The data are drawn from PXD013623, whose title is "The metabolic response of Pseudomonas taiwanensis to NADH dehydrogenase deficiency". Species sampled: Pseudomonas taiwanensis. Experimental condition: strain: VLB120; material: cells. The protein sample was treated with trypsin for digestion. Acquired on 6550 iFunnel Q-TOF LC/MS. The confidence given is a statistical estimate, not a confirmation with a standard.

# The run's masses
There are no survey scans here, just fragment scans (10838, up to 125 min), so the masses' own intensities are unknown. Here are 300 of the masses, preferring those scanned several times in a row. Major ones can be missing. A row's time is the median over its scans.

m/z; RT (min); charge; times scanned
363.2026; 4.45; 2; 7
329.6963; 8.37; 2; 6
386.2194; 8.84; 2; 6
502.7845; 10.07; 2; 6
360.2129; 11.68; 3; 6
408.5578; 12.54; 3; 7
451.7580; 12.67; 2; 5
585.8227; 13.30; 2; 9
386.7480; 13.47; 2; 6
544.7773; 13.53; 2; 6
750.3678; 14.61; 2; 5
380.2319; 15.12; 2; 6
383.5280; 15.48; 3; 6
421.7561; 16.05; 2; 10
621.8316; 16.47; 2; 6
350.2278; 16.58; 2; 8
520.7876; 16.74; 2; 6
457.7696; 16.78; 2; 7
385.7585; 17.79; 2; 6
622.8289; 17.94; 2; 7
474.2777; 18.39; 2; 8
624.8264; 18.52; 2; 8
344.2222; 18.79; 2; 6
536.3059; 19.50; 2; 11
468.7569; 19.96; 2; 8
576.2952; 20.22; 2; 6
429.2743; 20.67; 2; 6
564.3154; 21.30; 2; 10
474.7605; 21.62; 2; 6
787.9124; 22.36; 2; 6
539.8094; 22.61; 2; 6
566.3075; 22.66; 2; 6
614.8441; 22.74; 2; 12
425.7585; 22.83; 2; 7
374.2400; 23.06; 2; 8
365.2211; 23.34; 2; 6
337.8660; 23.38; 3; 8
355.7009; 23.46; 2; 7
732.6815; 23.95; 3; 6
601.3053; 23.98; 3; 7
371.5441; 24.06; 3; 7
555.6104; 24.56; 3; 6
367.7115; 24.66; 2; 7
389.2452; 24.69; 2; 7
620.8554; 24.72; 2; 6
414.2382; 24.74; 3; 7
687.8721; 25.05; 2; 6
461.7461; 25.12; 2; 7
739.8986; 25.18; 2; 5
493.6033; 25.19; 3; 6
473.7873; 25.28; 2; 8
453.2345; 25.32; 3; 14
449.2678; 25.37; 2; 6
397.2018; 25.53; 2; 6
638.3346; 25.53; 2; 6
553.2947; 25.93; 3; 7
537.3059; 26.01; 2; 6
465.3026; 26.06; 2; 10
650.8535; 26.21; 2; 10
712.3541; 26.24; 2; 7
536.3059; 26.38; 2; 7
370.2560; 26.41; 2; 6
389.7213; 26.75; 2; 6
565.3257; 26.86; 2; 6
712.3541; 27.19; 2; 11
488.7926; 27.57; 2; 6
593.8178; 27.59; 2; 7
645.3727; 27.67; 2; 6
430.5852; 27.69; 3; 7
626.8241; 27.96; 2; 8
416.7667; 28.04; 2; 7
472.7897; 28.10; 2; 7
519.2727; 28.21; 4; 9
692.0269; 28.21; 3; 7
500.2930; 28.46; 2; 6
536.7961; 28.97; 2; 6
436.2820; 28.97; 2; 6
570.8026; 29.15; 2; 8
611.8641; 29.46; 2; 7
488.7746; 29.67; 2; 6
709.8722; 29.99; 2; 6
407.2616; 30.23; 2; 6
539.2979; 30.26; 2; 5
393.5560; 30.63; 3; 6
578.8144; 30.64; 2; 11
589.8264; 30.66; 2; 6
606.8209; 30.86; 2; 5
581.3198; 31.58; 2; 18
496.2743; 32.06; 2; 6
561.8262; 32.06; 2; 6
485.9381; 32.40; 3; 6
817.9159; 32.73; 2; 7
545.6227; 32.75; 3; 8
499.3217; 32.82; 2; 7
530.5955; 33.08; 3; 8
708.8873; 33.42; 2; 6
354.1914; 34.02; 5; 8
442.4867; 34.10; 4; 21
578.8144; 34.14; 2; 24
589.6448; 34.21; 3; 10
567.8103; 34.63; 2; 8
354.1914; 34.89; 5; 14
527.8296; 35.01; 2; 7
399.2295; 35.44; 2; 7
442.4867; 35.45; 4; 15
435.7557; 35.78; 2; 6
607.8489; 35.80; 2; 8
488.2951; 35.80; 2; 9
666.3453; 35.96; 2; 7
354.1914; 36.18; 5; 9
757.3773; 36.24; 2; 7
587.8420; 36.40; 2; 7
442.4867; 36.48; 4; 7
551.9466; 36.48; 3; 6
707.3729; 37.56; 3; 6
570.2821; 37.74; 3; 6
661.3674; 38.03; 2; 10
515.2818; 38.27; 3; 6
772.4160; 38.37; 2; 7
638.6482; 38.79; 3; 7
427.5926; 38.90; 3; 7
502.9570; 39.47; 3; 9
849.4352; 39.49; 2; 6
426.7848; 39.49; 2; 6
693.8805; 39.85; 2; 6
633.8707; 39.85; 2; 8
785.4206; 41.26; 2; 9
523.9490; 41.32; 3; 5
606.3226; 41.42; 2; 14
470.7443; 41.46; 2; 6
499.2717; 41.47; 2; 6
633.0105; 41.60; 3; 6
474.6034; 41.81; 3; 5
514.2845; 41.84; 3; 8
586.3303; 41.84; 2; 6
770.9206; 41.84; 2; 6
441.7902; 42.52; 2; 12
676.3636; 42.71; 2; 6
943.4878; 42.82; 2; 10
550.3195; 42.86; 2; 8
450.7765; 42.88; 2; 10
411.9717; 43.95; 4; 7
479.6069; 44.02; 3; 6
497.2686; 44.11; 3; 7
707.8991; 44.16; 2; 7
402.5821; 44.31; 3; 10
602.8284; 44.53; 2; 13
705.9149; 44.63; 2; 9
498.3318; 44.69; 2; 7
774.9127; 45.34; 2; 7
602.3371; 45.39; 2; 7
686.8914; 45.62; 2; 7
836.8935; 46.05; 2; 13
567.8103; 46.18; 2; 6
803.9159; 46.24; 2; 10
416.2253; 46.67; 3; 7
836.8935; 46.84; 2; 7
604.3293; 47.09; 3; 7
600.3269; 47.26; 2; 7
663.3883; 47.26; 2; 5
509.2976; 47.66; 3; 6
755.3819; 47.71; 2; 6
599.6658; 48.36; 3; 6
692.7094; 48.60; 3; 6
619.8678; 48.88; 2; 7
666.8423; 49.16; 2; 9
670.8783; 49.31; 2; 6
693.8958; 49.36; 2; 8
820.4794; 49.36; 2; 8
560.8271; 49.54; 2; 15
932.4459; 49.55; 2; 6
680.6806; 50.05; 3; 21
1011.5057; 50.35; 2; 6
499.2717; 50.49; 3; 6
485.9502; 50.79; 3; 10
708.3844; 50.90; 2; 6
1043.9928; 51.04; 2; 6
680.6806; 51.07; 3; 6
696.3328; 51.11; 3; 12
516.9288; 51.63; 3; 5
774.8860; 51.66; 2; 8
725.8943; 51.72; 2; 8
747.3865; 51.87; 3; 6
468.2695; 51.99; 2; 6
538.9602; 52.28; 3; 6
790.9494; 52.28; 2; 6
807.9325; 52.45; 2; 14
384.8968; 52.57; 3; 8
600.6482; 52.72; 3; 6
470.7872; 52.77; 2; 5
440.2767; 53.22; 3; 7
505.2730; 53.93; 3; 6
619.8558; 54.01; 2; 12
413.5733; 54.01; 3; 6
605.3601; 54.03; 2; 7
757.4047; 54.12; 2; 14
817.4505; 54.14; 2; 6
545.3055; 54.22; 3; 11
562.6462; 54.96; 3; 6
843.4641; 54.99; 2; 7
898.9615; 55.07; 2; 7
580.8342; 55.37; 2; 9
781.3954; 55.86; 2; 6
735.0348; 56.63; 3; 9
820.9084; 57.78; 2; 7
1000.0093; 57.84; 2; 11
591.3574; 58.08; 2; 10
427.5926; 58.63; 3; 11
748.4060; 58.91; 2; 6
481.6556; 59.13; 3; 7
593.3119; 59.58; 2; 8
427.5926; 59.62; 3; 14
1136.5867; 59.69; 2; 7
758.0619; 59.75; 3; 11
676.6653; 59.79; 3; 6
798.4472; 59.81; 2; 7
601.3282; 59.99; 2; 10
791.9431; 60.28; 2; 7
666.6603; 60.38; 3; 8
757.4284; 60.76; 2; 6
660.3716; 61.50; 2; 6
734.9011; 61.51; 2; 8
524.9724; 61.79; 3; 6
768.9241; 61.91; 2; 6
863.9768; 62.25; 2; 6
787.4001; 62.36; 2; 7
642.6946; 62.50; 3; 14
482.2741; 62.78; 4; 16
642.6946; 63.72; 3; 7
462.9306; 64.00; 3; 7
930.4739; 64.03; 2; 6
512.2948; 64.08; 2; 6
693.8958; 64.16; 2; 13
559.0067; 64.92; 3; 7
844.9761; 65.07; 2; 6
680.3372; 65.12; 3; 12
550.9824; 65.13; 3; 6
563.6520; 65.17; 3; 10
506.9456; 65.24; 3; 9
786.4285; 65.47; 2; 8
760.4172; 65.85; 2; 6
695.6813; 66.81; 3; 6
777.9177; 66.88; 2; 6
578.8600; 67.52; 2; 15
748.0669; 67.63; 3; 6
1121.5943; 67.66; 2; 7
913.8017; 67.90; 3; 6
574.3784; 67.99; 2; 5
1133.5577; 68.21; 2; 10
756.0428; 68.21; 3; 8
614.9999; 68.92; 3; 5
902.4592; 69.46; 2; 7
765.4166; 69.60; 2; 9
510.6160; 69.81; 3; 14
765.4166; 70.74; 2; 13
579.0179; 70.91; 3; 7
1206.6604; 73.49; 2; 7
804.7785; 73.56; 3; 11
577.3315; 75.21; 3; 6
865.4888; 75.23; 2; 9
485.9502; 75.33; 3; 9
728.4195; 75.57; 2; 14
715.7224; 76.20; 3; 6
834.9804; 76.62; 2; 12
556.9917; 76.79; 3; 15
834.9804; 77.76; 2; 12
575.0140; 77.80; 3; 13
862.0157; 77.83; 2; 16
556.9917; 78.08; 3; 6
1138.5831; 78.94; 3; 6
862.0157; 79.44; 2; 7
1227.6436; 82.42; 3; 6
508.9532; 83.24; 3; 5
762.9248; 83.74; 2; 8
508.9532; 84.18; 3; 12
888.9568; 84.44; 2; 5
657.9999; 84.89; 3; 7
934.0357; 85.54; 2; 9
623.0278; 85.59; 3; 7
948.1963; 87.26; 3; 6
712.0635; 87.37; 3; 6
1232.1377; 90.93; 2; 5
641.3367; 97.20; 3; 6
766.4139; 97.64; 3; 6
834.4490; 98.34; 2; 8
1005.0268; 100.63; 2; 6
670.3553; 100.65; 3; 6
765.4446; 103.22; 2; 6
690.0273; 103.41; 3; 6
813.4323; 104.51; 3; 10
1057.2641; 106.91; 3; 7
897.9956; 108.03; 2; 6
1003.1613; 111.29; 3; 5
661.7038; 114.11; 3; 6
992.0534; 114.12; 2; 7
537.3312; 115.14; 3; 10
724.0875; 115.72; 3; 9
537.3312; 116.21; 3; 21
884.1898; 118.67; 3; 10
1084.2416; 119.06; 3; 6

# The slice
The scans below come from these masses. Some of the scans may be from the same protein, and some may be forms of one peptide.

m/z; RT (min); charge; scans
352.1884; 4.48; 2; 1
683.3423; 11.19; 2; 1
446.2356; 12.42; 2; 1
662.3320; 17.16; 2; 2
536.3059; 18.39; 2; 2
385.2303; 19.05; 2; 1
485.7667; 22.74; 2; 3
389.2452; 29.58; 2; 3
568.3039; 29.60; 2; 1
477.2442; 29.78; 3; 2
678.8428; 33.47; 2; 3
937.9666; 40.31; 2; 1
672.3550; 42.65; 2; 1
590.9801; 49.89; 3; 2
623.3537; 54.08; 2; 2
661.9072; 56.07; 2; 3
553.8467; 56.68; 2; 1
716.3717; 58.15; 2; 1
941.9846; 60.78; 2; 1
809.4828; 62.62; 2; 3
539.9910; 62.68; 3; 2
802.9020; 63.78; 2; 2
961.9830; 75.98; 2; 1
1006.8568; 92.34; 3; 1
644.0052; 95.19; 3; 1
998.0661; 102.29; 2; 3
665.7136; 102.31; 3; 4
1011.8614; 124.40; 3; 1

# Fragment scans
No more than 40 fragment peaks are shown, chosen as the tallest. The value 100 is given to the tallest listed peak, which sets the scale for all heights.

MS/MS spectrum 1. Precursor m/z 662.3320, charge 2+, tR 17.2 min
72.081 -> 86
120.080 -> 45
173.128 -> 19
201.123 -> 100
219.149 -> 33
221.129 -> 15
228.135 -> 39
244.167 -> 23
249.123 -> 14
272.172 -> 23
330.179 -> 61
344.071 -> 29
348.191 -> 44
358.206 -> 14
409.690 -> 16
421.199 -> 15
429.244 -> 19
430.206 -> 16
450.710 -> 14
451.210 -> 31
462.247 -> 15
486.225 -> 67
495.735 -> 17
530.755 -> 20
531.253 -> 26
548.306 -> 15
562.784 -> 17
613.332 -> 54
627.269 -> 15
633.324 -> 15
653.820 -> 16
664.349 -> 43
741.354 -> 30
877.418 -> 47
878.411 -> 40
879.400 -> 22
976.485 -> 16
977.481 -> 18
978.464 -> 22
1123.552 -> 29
Assignment: VTFVGNYNANPK
Posterior probability: 99%
Ion assignments:
201.123 → b2
72.081 → immonium V
330.179 → b3-H2O
877.418 → y8
120.080 → immonium F
348.191 → b3
878.411 → b8-NH3
1123.552 → y10
244.167 → y2
429.244 → y4
173.128 → a2
977.481 → y9 isotope
653.820 → prec-NH3^2
976.485 → y9
221.129 → int(TF-CO)
358.206 → y3
249.123 → int(TF)

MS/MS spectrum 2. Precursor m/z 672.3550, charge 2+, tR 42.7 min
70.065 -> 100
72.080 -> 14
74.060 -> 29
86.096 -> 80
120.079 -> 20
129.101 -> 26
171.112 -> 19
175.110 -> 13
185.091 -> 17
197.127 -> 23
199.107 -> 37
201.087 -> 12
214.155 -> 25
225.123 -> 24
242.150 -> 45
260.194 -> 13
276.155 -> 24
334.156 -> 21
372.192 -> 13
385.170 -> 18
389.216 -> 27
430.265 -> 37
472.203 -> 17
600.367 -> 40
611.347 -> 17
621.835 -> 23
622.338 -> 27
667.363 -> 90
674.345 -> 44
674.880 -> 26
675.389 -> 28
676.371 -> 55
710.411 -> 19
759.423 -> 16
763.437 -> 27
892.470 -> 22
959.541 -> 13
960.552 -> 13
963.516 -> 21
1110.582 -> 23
Assignment: TPDASIEQLLEK
Posterior probability: 99%
Ion assignments:
70.065 → immonium P
86.096 → immonium L/I
199.107 → b2
74.060 → a1
622.338 → y11^2 isotope
129.101 → y1-H2O
276.155 → y2
621.835 → y11^2
171.112 → a2
385.170 → b4
472.203 → b5
759.423 → y6
960.552 → y8 isotope
959.541 → y8

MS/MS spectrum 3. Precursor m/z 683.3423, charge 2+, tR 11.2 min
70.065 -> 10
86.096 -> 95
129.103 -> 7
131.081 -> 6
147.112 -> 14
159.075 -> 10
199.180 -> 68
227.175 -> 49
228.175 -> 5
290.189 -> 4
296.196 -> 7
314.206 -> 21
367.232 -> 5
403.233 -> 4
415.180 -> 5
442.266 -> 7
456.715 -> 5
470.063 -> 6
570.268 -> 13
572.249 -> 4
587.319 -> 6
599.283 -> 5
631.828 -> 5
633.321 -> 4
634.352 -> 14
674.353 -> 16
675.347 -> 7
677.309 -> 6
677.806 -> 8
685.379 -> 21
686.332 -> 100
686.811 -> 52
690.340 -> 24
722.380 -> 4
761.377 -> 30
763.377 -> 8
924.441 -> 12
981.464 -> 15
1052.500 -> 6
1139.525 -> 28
Assignment: ILSAGYAGTENAAK
Posterior probability: 90%
Ion assignments:
86.096 → immonium L/I
199.180 → a2
227.175 → b2
761.377 → y8
1139.525 → y12
690.340 → y7
314.206 → b3
674.353 → prec-H2O^2
981.464 → y10
147.112 → y1
570.268 → y12^2
924.441 → y9
159.075 → int(SA)
442.266 → b5
129.103 → y1-H2O
296.196 → b3-H2O
131.081 → int(SA-CO)
1052.500 → y11
587.319 → b6-H2O
367.232 → b4-H2O
633.321 → y6
403.233 → y4

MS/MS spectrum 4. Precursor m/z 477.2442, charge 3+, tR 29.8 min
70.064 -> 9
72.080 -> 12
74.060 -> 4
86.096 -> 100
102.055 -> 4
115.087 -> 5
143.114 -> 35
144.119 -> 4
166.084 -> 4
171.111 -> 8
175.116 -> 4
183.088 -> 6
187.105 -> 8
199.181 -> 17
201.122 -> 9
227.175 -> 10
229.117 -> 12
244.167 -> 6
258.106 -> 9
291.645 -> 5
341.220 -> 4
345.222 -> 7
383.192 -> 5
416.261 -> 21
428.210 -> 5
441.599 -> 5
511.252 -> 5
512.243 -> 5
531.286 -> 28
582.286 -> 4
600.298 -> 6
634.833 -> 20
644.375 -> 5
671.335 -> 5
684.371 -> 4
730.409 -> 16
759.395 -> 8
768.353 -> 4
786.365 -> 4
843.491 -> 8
Assignment: QADLTAADLDAAVR
Posterior probability: 99%
Ion assignments:
86.096 → immonium L/I
531.286 → y5
416.261 → y4
72.080 → immonium V
229.117 → int(DL)
201.122 → int(DL-CO)
258.106 → int(AAD)
759.395 → y7
171.111 → int(AV)
345.222 → y3
600.298 → b6
511.252 → b5-H2O
644.375 → y6
512.243 → b5-NH3
428.210 → b4
671.335 → b7
786.365 → b8
175.116 → y1
74.060 → immonium T
582.286 → b6-H2O
768.353 → b8-H2O

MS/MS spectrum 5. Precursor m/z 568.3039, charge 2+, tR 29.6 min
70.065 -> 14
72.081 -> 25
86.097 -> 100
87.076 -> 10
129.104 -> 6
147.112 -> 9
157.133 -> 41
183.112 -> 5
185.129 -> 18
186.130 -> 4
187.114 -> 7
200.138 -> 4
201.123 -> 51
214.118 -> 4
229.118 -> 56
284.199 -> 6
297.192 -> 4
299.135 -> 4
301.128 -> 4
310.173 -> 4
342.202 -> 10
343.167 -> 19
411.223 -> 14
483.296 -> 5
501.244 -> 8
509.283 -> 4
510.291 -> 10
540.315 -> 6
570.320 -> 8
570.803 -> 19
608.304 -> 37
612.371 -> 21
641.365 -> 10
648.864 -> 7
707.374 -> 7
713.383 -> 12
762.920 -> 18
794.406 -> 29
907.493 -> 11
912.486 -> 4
Assignment: DLLSVPSNYK
Posterior probability: 99%
Ion assignments:
86.097 → immonium L/I
229.118 → b2
201.123 → a2
608.304 → y5
794.406 → y7
72.081 → immonium V
70.065 → immonium P
411.223 → b4-H2O
907.493 → y8
510.291 → b5-H2O
342.202 → b3
147.112 → y1
707.374 → y6
129.104 → y1-H2O
299.135 → int(PSN)
310.173 → y2

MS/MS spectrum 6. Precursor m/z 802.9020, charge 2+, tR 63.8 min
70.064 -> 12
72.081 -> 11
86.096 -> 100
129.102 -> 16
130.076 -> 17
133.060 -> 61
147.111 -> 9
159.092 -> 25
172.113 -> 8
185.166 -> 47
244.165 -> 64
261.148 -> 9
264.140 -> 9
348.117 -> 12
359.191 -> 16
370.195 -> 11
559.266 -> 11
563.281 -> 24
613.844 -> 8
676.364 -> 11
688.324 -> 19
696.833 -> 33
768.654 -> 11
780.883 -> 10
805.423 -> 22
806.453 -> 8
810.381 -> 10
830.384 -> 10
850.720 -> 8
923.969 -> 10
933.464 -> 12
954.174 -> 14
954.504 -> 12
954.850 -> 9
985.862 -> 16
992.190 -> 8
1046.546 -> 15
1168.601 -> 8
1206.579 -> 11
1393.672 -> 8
Assignment: IVWC[+57.0215]LEQLGFDPK
Posterior probability: 99%
Ion assignments:
86.096 → immonium L/I
244.165 → y2
185.166 → a2
696.833 → y11^2
159.092 → immonium W
563.281 → y5
688.324 → y11-NH3^2
129.102 → y1-H2O
359.191 → y3
1046.546 → y9
70.064 → immonium P
933.464 → y8
676.364 → y6
559.266 → b4
72.081 → immonium V
1206.579 → y10
147.111 → y1

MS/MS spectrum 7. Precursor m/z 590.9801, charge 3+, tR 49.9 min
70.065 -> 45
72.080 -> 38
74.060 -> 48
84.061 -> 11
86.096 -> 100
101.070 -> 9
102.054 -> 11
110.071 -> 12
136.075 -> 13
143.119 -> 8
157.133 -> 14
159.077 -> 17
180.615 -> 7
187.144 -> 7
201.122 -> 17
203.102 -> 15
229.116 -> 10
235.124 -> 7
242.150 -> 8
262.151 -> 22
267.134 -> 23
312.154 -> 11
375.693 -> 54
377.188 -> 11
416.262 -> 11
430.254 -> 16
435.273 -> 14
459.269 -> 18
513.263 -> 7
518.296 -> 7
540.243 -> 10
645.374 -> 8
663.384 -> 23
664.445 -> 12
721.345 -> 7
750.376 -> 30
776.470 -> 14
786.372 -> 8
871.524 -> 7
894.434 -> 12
Assignment: IHALLDLTGSPIYDSR
Posterior probability: 90%
Ion assignments:
86.096 → immonium L/I
375.693 → y6^2
74.060 → immonium T
70.065 → immonium P
750.376 → y6
663.384 → b6
262.151 → y2
159.077 → int(TG)
430.254 → b8-H2O^2
435.273 → b4
776.470 → b7
136.075 → immonium Y
894.434 → y8
110.071 → immonium H
229.116 → int(LD)
540.243 → y4
645.374 → b6-H2O

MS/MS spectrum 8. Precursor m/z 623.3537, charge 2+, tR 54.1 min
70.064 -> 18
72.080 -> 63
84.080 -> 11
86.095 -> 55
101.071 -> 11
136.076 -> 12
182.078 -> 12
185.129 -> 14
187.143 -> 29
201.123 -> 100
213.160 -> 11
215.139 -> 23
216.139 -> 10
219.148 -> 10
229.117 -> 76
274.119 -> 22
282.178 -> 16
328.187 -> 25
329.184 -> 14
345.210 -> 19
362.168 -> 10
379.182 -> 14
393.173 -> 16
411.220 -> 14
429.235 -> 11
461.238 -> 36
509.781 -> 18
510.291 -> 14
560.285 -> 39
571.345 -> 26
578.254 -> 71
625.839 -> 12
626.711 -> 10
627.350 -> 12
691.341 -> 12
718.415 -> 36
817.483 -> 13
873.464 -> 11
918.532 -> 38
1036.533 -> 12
Assignment: DLVTVFPEVVK
Posterior probability: 99%
Ion assignments:
201.123 → a2
229.117 → b2
72.080 → immonium V
86.095 → immonium L/I
918.532 → y8
718.415 → y6
571.345 → y5
328.187 → b3
70.064 → immonium P
510.291 → b5-H2O
411.220 → b4-H2O
817.483 → y7
84.080 → immonium K-NH3
213.160 → int(LV)
429.235 → b4

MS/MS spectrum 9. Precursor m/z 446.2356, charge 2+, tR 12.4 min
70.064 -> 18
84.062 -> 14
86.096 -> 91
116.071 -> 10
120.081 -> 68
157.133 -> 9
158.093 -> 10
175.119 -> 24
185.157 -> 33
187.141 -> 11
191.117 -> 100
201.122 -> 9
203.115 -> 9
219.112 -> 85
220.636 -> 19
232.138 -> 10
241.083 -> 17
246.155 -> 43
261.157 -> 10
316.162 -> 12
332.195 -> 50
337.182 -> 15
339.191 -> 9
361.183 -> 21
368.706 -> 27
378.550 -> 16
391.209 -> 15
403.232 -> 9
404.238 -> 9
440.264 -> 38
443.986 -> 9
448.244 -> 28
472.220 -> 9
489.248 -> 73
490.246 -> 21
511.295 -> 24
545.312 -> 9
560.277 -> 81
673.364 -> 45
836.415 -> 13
Assignment: AFLAGADAR
Posterior probability: 99%
Ion assignments:
191.117 → a2
86.096 → immonium L/I
219.112 → b2
560.277 → y6
120.081 → immonium F
332.195 → b3
673.364 → y7
246.155 → y2
175.119 → y1
361.183 → y3
337.182 → y7^2
158.093 → y1-NH3
261.157 → int(FL)
472.220 → y5-NH3
403.232 → b4

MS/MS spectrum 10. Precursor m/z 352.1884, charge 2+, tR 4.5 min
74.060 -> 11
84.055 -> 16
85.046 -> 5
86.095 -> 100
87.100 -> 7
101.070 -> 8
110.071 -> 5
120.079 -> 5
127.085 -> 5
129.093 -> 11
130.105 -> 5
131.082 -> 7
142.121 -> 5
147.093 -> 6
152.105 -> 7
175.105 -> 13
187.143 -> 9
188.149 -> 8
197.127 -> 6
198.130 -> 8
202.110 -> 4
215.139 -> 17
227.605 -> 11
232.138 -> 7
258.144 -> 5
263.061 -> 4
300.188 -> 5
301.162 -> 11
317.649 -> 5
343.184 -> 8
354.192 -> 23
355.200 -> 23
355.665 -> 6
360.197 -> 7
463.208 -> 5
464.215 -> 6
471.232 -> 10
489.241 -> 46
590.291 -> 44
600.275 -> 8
Assignment: LTEAGGR
Posterior probability: 98%
Ion assignments:
86.095 → immonium L/I
489.241 → y5
590.291 → y6
215.139 → b2
74.060 → immonium T
471.232 → y5-H2O
187.143 → a2
343.184 → prec-H2O^2
232.138 → y2
360.197 → y4
197.127 → b2-H2O

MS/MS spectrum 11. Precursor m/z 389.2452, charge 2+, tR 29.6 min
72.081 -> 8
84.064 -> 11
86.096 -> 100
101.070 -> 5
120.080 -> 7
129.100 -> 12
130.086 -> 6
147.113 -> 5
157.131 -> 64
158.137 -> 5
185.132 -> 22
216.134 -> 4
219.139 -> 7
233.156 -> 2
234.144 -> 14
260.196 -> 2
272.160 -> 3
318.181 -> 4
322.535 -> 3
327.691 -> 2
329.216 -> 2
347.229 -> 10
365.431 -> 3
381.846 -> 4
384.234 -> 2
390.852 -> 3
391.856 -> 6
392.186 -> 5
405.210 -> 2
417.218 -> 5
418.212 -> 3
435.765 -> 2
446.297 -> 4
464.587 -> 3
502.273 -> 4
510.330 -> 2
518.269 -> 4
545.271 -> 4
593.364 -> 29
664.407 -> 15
Assignment: LAFVLSK
Posterior probability: 99%
Ion assignments:
86.096 → immonium L/I
157.131 → a2
593.364 → y5
664.407 → y6
234.144 → y2
347.229 → y3
72.081 → immonium V
120.080 → immonium F
130.086 → y1-NH3
147.113 → y1
318.181 → int(AFV)
446.297 → y4
216.134 → y2-H2O
329.216 → y3-H2O

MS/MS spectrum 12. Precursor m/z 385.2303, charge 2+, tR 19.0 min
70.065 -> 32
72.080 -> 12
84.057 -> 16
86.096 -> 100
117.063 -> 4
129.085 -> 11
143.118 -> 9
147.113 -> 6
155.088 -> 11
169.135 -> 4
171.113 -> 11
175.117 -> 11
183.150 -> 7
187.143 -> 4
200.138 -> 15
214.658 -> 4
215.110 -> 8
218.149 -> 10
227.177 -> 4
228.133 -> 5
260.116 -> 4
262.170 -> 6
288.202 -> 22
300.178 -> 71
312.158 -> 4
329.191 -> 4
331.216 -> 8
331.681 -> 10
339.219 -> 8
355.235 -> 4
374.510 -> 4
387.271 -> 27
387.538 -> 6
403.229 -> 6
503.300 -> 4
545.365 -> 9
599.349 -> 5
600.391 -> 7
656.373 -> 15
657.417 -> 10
Assignment: LGPVDLR
Posterior probability: 98%
Ion assignments:
86.096 → immonium L/I
300.178 → y5^2
70.065 → immonium P
288.202 → y2
656.373 → y6
72.080 → immonium V
171.113 → b2
175.117 → y1
143.118 → a2
403.229 → y3
599.349 → y5

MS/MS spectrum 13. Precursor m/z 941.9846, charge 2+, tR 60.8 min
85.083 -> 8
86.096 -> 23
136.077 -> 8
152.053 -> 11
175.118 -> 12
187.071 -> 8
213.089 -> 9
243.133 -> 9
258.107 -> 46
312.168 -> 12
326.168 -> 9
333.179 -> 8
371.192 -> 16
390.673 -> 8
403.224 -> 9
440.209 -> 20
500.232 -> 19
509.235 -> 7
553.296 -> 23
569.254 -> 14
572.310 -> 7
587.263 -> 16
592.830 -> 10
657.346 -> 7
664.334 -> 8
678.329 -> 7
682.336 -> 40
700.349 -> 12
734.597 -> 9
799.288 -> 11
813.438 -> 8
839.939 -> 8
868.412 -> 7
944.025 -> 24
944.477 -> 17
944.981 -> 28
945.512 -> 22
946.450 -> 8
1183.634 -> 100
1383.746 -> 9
Assignment: DAALESIPLEVQVDIDR
Posterior probability: 99%
Ion assignments:
1183.634 → y10
258.107 → b3
682.336 → b7-H2O
86.096 → immonium L/I
500.232 → b5
371.192 → b4
587.263 → b6
569.254 → b6-H2O
175.118 → y1
700.349 → b7
243.133 → int(LE)
403.224 → y3
1383.746 → y12
813.438 → y14^2
839.939 → y15-H2O^2
187.071 → b2

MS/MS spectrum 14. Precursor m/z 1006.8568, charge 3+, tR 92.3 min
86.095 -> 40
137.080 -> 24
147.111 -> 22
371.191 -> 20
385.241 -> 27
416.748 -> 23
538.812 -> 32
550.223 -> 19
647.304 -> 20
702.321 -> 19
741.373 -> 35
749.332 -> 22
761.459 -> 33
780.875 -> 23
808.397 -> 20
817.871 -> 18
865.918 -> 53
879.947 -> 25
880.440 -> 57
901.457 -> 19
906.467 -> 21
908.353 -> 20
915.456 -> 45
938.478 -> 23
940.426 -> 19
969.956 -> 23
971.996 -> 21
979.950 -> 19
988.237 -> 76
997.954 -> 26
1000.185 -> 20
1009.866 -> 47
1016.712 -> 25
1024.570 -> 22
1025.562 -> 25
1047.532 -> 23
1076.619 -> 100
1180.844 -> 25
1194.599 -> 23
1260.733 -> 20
Assignment: FC[+57.0215]LEQAGIKPSDVDVVAIPFAPISLFGK
Posterior probability: 90%
Ion assignments:
1076.619 → y10
915.456 → b17^2
86.095 → immonium L/I
761.459 → y7
538.812 → y10^2
879.947 → b16^2
780.875 → b14^2
416.748 → y8^2
1047.532 → b9
749.332 → b6
147.111 → y1
971.996 → b18^2
906.467 → b17-H2O^2
371.191 → int(LEQ)
1260.733 → y12
550.223 → b4

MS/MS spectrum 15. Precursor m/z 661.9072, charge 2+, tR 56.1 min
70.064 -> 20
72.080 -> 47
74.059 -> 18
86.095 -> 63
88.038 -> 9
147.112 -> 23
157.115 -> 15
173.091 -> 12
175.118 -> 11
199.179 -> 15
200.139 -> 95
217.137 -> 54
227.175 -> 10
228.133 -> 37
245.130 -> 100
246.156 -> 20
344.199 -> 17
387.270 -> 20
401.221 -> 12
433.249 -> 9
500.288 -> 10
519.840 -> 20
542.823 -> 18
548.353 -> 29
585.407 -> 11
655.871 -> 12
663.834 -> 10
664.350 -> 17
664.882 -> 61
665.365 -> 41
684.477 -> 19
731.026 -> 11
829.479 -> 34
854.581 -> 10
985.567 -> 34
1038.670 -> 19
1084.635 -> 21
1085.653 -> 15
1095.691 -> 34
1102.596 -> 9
Assignment: NIGPSGLVVVIVR
Posterior probability: 99%
Ion assignments:
200.139 → a2
86.095 → immonium L/I
72.080 → immonium V
228.133 → b2
1095.691 → y11
548.353 → y11^2
387.270 → y3
519.840 → y10^2
70.064 → immonium P
1038.670 → y10
684.477 → y6
585.407 → y5
175.118 → y1
854.581 → y8

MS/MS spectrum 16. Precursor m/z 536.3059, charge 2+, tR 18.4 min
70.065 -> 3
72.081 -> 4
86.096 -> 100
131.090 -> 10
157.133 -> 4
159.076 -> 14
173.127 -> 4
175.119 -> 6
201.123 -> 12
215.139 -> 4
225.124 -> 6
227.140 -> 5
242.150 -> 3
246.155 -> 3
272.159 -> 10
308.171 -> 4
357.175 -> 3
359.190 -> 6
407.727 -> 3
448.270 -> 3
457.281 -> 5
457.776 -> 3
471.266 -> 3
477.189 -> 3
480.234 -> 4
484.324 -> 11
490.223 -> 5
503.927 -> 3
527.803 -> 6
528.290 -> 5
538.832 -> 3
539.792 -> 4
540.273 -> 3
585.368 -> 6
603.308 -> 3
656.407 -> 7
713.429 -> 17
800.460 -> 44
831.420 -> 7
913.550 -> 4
Assignment: SAISGATPVLR
Posterior probability: 99%
Ion assignments:
86.096 → immonium L/I
800.460 → y8
713.429 → y7
159.076 → b2
201.123 → int(IS)
484.324 → y4
272.159 → b3
656.407 → y6
585.368 → y5
175.119 → y1
527.803 → prec-NH3^2
359.190 → b4
457.281 → y9^2
72.081 → immonium V
173.127 → int(IS-CO)
913.550 → y9
70.065 → immonium P
448.270 → y9-H2O^2

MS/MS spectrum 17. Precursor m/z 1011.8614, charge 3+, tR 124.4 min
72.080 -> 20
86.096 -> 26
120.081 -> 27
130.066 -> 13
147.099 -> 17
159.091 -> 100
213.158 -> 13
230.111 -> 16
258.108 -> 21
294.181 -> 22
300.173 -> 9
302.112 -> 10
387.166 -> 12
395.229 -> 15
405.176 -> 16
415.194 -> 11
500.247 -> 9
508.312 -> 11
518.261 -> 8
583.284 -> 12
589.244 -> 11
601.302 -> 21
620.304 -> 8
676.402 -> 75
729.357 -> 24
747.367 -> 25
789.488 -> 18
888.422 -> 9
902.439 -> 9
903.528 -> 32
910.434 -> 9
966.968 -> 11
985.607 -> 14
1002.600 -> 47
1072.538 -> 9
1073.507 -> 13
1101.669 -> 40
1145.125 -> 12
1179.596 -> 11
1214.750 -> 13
Assignment: EQFLTQPEVEAFVDWLVVNLPALTFK
Posterior probability: 99%
Ion assignments:
159.091 → immonium W
676.402 → y6
1002.600 → y9
1101.669 → y10
903.528 → y8
120.081 → immonium F
86.096 → immonium L/I
747.367 → b6
729.357 → b6-H2O
294.181 → y2
258.108 → b2
601.302 → b5-H2O
72.080 → immonium V
789.488 → y7
405.176 → b3
230.111 → a2
395.229 → y3
213.158 → int(LV)
1214.750 → y11
387.166 → b3-H2O
508.312 → y4
302.112 → int(DW)
300.173 → int(WL)
500.247 → b4-H2O
1072.538 → b9
518.261 → b4

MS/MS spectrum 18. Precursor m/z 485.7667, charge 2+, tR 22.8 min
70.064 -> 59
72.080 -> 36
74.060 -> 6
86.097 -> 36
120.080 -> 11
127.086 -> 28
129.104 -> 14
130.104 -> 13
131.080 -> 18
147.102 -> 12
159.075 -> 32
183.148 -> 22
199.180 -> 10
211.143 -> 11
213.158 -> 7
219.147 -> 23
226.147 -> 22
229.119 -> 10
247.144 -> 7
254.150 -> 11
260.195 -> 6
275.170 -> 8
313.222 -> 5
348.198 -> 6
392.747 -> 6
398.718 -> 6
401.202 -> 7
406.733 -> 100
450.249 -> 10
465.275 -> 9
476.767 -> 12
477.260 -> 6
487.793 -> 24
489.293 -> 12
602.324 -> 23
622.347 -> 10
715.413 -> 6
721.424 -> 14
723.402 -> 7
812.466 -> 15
Assignment: ASPLDALQR
Posterior probability: 65%
Ion assignments:
406.733 → y7^2
70.064 → immonium P
86.097 → immonium L/I
159.075 → b2
602.324 → y5
183.148 → int(PL-CO)
131.080 → a2
812.466 → y7
476.767 → prec-H2O^2
211.143 → int(PL)
229.119 → int(LD)
450.249 → y8^2
715.413 → y6
477.260 → prec-NH3^2

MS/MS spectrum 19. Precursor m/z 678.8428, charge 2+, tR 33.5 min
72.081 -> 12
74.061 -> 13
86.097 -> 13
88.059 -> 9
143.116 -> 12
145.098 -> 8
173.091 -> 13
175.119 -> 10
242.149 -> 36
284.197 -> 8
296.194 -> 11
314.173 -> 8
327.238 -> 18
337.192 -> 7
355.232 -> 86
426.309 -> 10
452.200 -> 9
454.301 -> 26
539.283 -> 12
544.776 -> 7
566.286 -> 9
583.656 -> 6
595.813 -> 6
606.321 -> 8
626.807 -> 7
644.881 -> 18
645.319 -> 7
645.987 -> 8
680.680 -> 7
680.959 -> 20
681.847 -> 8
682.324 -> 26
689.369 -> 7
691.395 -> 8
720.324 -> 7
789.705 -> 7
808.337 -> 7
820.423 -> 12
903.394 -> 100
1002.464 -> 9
Assignment: AVALVPSGEWGDR
Posterior probability: 90%
Ion assignments:
903.394 → y8
355.232 → b4
242.149 → b3
454.301 → b5
327.238 → a4
86.097 → immonium L/I
72.081 → immonium V
143.116 → a2
175.119 → y1
426.309 → a5
452.200 → y8^2
1002.464 → y9
284.197 → int(VAL)

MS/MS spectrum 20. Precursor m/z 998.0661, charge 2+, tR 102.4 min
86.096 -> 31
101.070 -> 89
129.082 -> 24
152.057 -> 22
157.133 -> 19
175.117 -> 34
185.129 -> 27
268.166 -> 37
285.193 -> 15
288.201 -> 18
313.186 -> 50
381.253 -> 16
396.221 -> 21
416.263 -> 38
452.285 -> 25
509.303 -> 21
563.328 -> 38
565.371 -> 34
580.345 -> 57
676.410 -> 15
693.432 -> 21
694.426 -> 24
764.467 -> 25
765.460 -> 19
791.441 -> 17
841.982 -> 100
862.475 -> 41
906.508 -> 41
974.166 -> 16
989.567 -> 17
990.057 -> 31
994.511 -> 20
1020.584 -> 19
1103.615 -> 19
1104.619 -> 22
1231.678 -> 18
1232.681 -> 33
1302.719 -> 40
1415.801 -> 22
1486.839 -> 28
Assignment: IAQPVALAQQIADLFQLR
Posterior probability: 99%
Ion assignments:
841.982 → y15^2
101.070 → immonium Q
580.345 → b6
313.186 → b3
862.475 → y7
1302.719 → y11
416.263 → y3
563.328 → y4
268.166 → int(PVA)
175.117 → y1
86.096 → immonium L/I
1486.839 → y13
185.129 → b2
764.467 → b8
452.285 → int(PVALA)
1104.619 → y9 isotope
1415.801 → y12
396.221 → int(AQPV)
693.432 → b7
509.303 → b5
157.133 → a2
1020.584 → b10
1103.615 → y9
288.201 → y2
1231.678 → y10
989.567 → prec-NH3^2
791.441 → y6
285.193 → a3
676.410 → y5

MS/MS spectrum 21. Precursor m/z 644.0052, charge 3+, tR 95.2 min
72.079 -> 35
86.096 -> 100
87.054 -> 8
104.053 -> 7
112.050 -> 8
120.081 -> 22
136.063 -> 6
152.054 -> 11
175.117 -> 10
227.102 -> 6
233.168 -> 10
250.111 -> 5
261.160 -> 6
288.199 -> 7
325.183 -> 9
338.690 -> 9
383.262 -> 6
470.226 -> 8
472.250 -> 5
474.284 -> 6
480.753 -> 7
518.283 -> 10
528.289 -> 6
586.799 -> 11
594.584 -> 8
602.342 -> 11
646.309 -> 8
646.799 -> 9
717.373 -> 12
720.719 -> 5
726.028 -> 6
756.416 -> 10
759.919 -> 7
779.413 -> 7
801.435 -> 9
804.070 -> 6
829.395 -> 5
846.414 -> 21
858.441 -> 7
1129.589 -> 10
Assignment: FLSAPWVGLLEDGAWLR
Posterior probability: 99%
Ion assignments:
86.096 → immonium L/I
72.079 → immonium V
120.081 → immonium F
846.414 → y7
717.373 → y6
602.342 → y5
233.168 → a2
1129.589 → y10
175.117 → y1
756.416 → y13^2
801.435 → b7
858.441 → b8
288.199 → y2
474.284 → y3
261.160 → b2
528.289 → y4-NH3
829.395 → y7-NH3

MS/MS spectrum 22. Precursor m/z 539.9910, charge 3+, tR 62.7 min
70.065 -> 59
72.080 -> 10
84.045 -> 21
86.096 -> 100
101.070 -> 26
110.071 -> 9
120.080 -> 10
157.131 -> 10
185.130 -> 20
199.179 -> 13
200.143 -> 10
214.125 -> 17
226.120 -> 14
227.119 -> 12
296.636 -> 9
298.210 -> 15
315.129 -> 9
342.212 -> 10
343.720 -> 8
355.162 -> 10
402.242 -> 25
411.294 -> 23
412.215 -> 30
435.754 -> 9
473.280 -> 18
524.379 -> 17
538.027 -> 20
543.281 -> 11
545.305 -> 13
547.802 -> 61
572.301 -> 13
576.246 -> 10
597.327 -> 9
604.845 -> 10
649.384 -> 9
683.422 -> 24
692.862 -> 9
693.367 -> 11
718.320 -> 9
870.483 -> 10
Assignment: IALLLPQEGPLAGVAR
Posterior probability: 90%
Ion assignments:
86.096 → immonium L/I
547.802 → y11^2
70.065 → immonium P
101.070 → immonium Q
402.242 → y4
683.422 → y7
411.294 → b4
84.045 → immonium E-H2O
185.130 → b2
473.280 → y5
524.379 → b5
298.210 → b3
355.162 → int(PQE)
157.131 → a2
342.212 → y7^2
72.080 → immonium V
315.129 → int(QEG)

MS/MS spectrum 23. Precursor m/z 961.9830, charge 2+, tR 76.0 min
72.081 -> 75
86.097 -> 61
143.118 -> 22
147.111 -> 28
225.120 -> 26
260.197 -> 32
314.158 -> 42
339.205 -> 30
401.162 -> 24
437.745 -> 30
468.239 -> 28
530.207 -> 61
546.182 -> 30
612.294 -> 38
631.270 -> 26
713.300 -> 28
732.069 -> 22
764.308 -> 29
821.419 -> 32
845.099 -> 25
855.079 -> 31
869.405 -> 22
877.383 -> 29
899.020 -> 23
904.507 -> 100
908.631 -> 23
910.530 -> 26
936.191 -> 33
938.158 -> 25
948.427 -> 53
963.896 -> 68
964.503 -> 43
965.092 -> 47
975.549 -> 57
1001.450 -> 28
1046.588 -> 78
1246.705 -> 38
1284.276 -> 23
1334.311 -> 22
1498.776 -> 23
Assignment: DGLDEFSLAAPTFVAELK
Posterior probability: 99%
Ion assignments:
904.507 → y8
1046.588 → y10
72.081 → immonium V
530.207 → b5
86.097 → immonium L/I
975.549 → y9
948.427 → b9
1246.705 → y12
260.197 → y2
764.308 → b7
877.383 → b8
1001.450 → b10-H2O
147.111 → y1
401.162 → b4

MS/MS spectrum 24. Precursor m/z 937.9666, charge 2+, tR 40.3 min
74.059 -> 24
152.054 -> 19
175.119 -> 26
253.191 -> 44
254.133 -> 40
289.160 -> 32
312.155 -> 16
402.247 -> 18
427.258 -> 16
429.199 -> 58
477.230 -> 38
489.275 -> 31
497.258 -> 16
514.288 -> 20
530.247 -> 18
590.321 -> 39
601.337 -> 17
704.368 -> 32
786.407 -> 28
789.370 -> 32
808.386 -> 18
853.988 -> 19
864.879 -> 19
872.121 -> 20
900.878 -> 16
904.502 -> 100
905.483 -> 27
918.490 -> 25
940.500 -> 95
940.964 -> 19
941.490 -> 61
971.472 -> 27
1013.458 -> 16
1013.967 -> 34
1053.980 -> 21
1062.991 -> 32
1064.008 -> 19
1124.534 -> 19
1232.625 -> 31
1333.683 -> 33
Assignment: ALEDLTGN[+0.9840]GVSLNTSLNR
Posterior probability: 75%
Not ruled out: ALEDLTGNGVSLN[+0.9840]TSLNR, probability 5%
Localization is not certain.
Ion assignments (first sequence):
429.199 → b4
590.321 → y5
1333.683 → y13
289.160 → y2
704.368 → y6
489.275 → y4
1232.625 → y12
971.472 → b10
175.119 → y1
74.059 → immonium T
402.247 → y3

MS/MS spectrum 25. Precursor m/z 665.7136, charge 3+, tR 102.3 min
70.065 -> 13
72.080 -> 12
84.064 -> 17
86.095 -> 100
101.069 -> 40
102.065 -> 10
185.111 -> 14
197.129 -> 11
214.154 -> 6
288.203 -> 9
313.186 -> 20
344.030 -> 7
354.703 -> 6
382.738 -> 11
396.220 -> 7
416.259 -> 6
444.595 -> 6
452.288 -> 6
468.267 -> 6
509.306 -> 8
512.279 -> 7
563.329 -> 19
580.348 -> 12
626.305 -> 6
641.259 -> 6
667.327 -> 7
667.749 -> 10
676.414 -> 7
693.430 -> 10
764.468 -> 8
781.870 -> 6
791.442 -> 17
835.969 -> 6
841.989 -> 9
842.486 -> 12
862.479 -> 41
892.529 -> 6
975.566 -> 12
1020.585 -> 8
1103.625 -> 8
Same neutral mass as scan 20, in a different charge state and at about the same time. Shared peaks include scan 20's y2, y3, y4, y5, y6, y7, y9 and y15^2.
Assignment: IAQPVALAQQIADLFQLR
Posterior probability: 99%
Ion assignments:
86.095 → immonium L/I
862.479 → y7
101.069 → immonium Q
313.186 → b3
563.329 → y4
791.442 → y6
70.065 → immonium P
842.486 → y15^2 isotope
580.348 → b6
72.080 → immonium V
975.566 → y8
197.129 → int(PV)
693.430 → b7
841.989 → y15^2
288.203 → y2
1103.625 → y9
1020.585 → b10
764.468 → b8
509.306 → b5
396.220 → y6^2
676.414 → y5
452.288 → int(PVALA)
416.259 → y3
892.529 → b9

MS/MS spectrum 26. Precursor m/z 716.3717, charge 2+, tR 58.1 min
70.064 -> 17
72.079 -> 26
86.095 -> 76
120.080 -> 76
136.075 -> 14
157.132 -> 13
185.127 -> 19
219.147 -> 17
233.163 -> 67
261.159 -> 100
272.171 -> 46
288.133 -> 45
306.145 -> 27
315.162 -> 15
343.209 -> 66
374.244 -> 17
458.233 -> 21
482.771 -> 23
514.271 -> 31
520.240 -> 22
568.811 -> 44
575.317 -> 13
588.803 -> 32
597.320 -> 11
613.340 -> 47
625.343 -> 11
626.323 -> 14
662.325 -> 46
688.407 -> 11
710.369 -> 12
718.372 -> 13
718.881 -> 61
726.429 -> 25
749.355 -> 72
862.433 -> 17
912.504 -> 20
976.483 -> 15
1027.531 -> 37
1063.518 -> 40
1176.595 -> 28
Assignment: ASFVDWLVNQPR
Posterior probability: 99%
Ion assignments:
120.080 → immonium F
86.095 → immonium L/I
613.340 → y5
272.171 → y2
288.133 → b3-H2O
1027.531 → y8
514.271 → y4
306.145 → b3
72.079 → immonium V
726.429 → y6
520.240 → b5
912.504 → y7
70.064 → immonium P

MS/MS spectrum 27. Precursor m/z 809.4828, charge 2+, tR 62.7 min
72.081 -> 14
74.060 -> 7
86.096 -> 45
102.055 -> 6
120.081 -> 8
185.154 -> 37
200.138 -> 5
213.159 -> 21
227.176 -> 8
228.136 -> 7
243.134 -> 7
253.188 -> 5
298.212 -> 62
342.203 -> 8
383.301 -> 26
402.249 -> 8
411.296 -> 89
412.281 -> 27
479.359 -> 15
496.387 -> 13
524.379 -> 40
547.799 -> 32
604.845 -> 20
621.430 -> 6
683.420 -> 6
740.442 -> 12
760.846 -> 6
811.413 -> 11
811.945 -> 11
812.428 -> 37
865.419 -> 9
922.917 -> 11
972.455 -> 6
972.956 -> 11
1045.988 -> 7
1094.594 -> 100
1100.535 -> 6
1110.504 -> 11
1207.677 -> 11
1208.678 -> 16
Same neutral mass as scan 22, in a different charge state and at about the same time. Shared peaks include that scan's b3, b4, b5, y4, y7 and y11^2.
Assignment: IALLLPQEGPLAGVAR
Posterior probability: 90%
Ion assignments:
1094.594 → y11
411.296 → b4
298.212 → b3
86.096 → immonium L/I
524.379 → b5
547.799 → y11^2
383.301 → a4
1208.678 → y12 isotope
72.081 → immonium V
496.387 → a5
740.442 → y8
1207.677 → y12
402.249 → y4
227.176 → int(LL)
228.136 → int(AGV)
102.055 → immonium E
621.430 → b6
683.420 → y7

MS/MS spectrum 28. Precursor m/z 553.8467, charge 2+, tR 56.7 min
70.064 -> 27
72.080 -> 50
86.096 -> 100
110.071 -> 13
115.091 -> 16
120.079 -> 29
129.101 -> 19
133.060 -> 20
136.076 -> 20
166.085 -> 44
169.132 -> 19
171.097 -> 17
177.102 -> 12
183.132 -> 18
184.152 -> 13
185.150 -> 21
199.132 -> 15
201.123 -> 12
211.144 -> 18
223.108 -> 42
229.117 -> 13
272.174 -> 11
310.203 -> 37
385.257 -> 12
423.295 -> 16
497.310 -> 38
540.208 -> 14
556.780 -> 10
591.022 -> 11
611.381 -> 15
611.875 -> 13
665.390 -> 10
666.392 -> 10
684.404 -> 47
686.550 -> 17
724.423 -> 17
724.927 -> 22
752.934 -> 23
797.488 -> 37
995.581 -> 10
Assignment: LPVLGIELPR
Posterior probability: 99%
Ion assignments:
86.096 → immonium L/I
72.080 → immonium V
684.404 → y6
497.310 → y9^2
797.488 → y7
70.064 → immonium P
211.144 → b2
423.295 → b4
385.257 → y3
272.174 → y2
666.392 → y6-H2O

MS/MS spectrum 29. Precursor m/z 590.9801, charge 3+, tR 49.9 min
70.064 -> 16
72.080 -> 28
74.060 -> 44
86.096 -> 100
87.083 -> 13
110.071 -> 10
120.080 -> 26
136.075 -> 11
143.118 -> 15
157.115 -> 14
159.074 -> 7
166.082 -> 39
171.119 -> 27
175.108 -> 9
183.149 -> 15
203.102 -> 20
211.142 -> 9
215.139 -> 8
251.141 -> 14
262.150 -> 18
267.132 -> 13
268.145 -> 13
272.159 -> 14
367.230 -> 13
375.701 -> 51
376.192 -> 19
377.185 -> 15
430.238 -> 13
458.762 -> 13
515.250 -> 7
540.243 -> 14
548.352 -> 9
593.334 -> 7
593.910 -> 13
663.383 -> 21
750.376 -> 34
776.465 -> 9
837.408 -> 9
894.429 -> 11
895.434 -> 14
Same precursor as scan 7 and at about the same time. Shared peaks include that scan's b6, b7, y2, y4, y6 and y8.
Assignment: IHALLDLTGSPIYDSR
Posterior probability: 99%
Ion assignments:
86.096 → immonium L/I
74.060 → immonium T
750.376 → y6
663.383 → b6
262.150 → y2
70.064 → immonium P
272.159 → int(LTG)
540.243 → y4
458.762 → b9-H2O^2
136.075 → immonium Y
894.429 → y8
110.071 → immonium H
548.352 → b5
776.465 → b7
837.408 → y7

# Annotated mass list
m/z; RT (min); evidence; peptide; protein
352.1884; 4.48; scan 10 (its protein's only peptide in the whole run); LTEAGGR; LysR family transcriptional regulator (A0A7L9GG08) (rests on one peptide)
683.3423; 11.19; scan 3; ILSAGYAGTENAAK; Uncharacterized protein (A0ABR6V364)
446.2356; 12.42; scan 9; AFLAGADAR; serC
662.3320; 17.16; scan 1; VTFVGNYNANPK; tolB
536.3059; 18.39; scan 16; SAISGATPVLR; metG
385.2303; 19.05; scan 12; LGPVDLR; serine O-acetyltransferase (A0A7L9GKL8)
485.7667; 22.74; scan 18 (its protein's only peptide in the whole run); ASPLDALQR (uncertain); Sugar ABC transporter permease (A0ABR6V548), if the peptide is right (rests on one peptide)
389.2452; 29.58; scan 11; LAFVLSK; tolB
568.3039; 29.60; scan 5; DLLSVPSNYK; serC
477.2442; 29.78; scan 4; QADLTAADLDAAVR; rplK
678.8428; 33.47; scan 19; AVALVPSGEWGDR; Penicillin-binding protein activator (A0A7L9GLJ5)
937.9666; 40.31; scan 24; ALEDLTGN[+0.9840]GVSLNTSLNR (uncertain); Carbamoyltransferase (A0A7L9GKH9), if the peptide is right
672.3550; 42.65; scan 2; TPDASIEQLLEK; Penicillin-binding protein activator (A0A7L9GLJ5)
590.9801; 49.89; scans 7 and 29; IHALLDLTGSPIYDSR; Uncharacterized protein (A0ABR6V364)
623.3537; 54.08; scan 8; DLVTVFPEVVK; arcA
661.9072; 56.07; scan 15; NIGPSGLVVVIVR; serC
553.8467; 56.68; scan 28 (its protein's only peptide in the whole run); LPVLGIELPR; Glutathione S-transferase N-terminal domain-containing protein (A0A7L9GNP7) (rests on one peptide)
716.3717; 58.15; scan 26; ASFVDWLVNQPR; Uncharacterized protein (A0ABR6V364)
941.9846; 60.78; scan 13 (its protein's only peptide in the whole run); DAALESIPLEVQVDIDR; Glutathione S-transferase family protein (A0ABR6V8T0) (rests on one peptide)
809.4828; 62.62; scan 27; IALLLPQEGPLAGVAR; Penicillin-binding protein activator (A0A7L9GLJ5)
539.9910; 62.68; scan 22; IALLLPQEGPLAGVAR; Penicillin-binding protein activator (A0A7L9GLJ5)
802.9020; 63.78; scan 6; IVWC[+57.0215]LEQLGFDPK; Carbamoyltransferase (A0A7L9GKH9)
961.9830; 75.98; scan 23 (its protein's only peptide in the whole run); DGLDEFSLAAPTFVAELK; trpD (rests on one peptide)
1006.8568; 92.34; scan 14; FC[+57.0215]LEQAGIKPSDVDVVAIPFAPISLFGK; Carbamoyltransferase (A0A7L9GKH9)
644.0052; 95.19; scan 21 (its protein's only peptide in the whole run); FLSAPWVGLLEDGAWLR; L-threonine aldolase (A0A7L9GIA0) (rests on one peptide)
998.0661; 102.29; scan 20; IAQPVALAQQIADLFQLR; Penicillin-binding protein activator (A0A7L9GLJ5)
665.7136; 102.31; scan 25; IAQPVALAQQIADLFQLR; Penicillin-binding protein activator (A0A7L9GLJ5)
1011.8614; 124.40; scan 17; EQFLTQPEVEAFVDWLVVNLPALTFK; Uncharacterized protein (A0ABR6V364)

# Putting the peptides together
- Scans 1 and 11: 2 peptides of Tol-Pal system protein TolB (tolB, A0A7L9GFU3). These scans cover residues 258-264 and 327-338 of its 433 residues.
- Scans 2, 19, 20, 22, 25 and 27: 4 peptides of Penicillin-binding protein activator (ICN73_11135, A0A7L9GLJ5). These scans cover residues 34-45, 253-268, 381-393 and 415-432 of its 605 residues.
- Scans 3, 7, 17, 26 and 29: 4 peptides of Uncharacterized protein (HU747_04730, A0ABR6V364). These scans cover residues 4-29, 167-182, 343-354 and 443-456 of its 493 residues.
- Scans 5, 9 and 15: 3 peptides of Phosphoserine aminotransferase (serC, A0A7L9GMU6). These scans cover residues 60-69, 198-210 and 311-319 of its 361 residues.
- Scans 6 and 14: 2 peptides of Carbamoyltransferase (ICN73_09015, A0A7L9GKH9). These scans cover residues 52-79 and 113-125 of its 585 residues. Scan 24 may belong here too.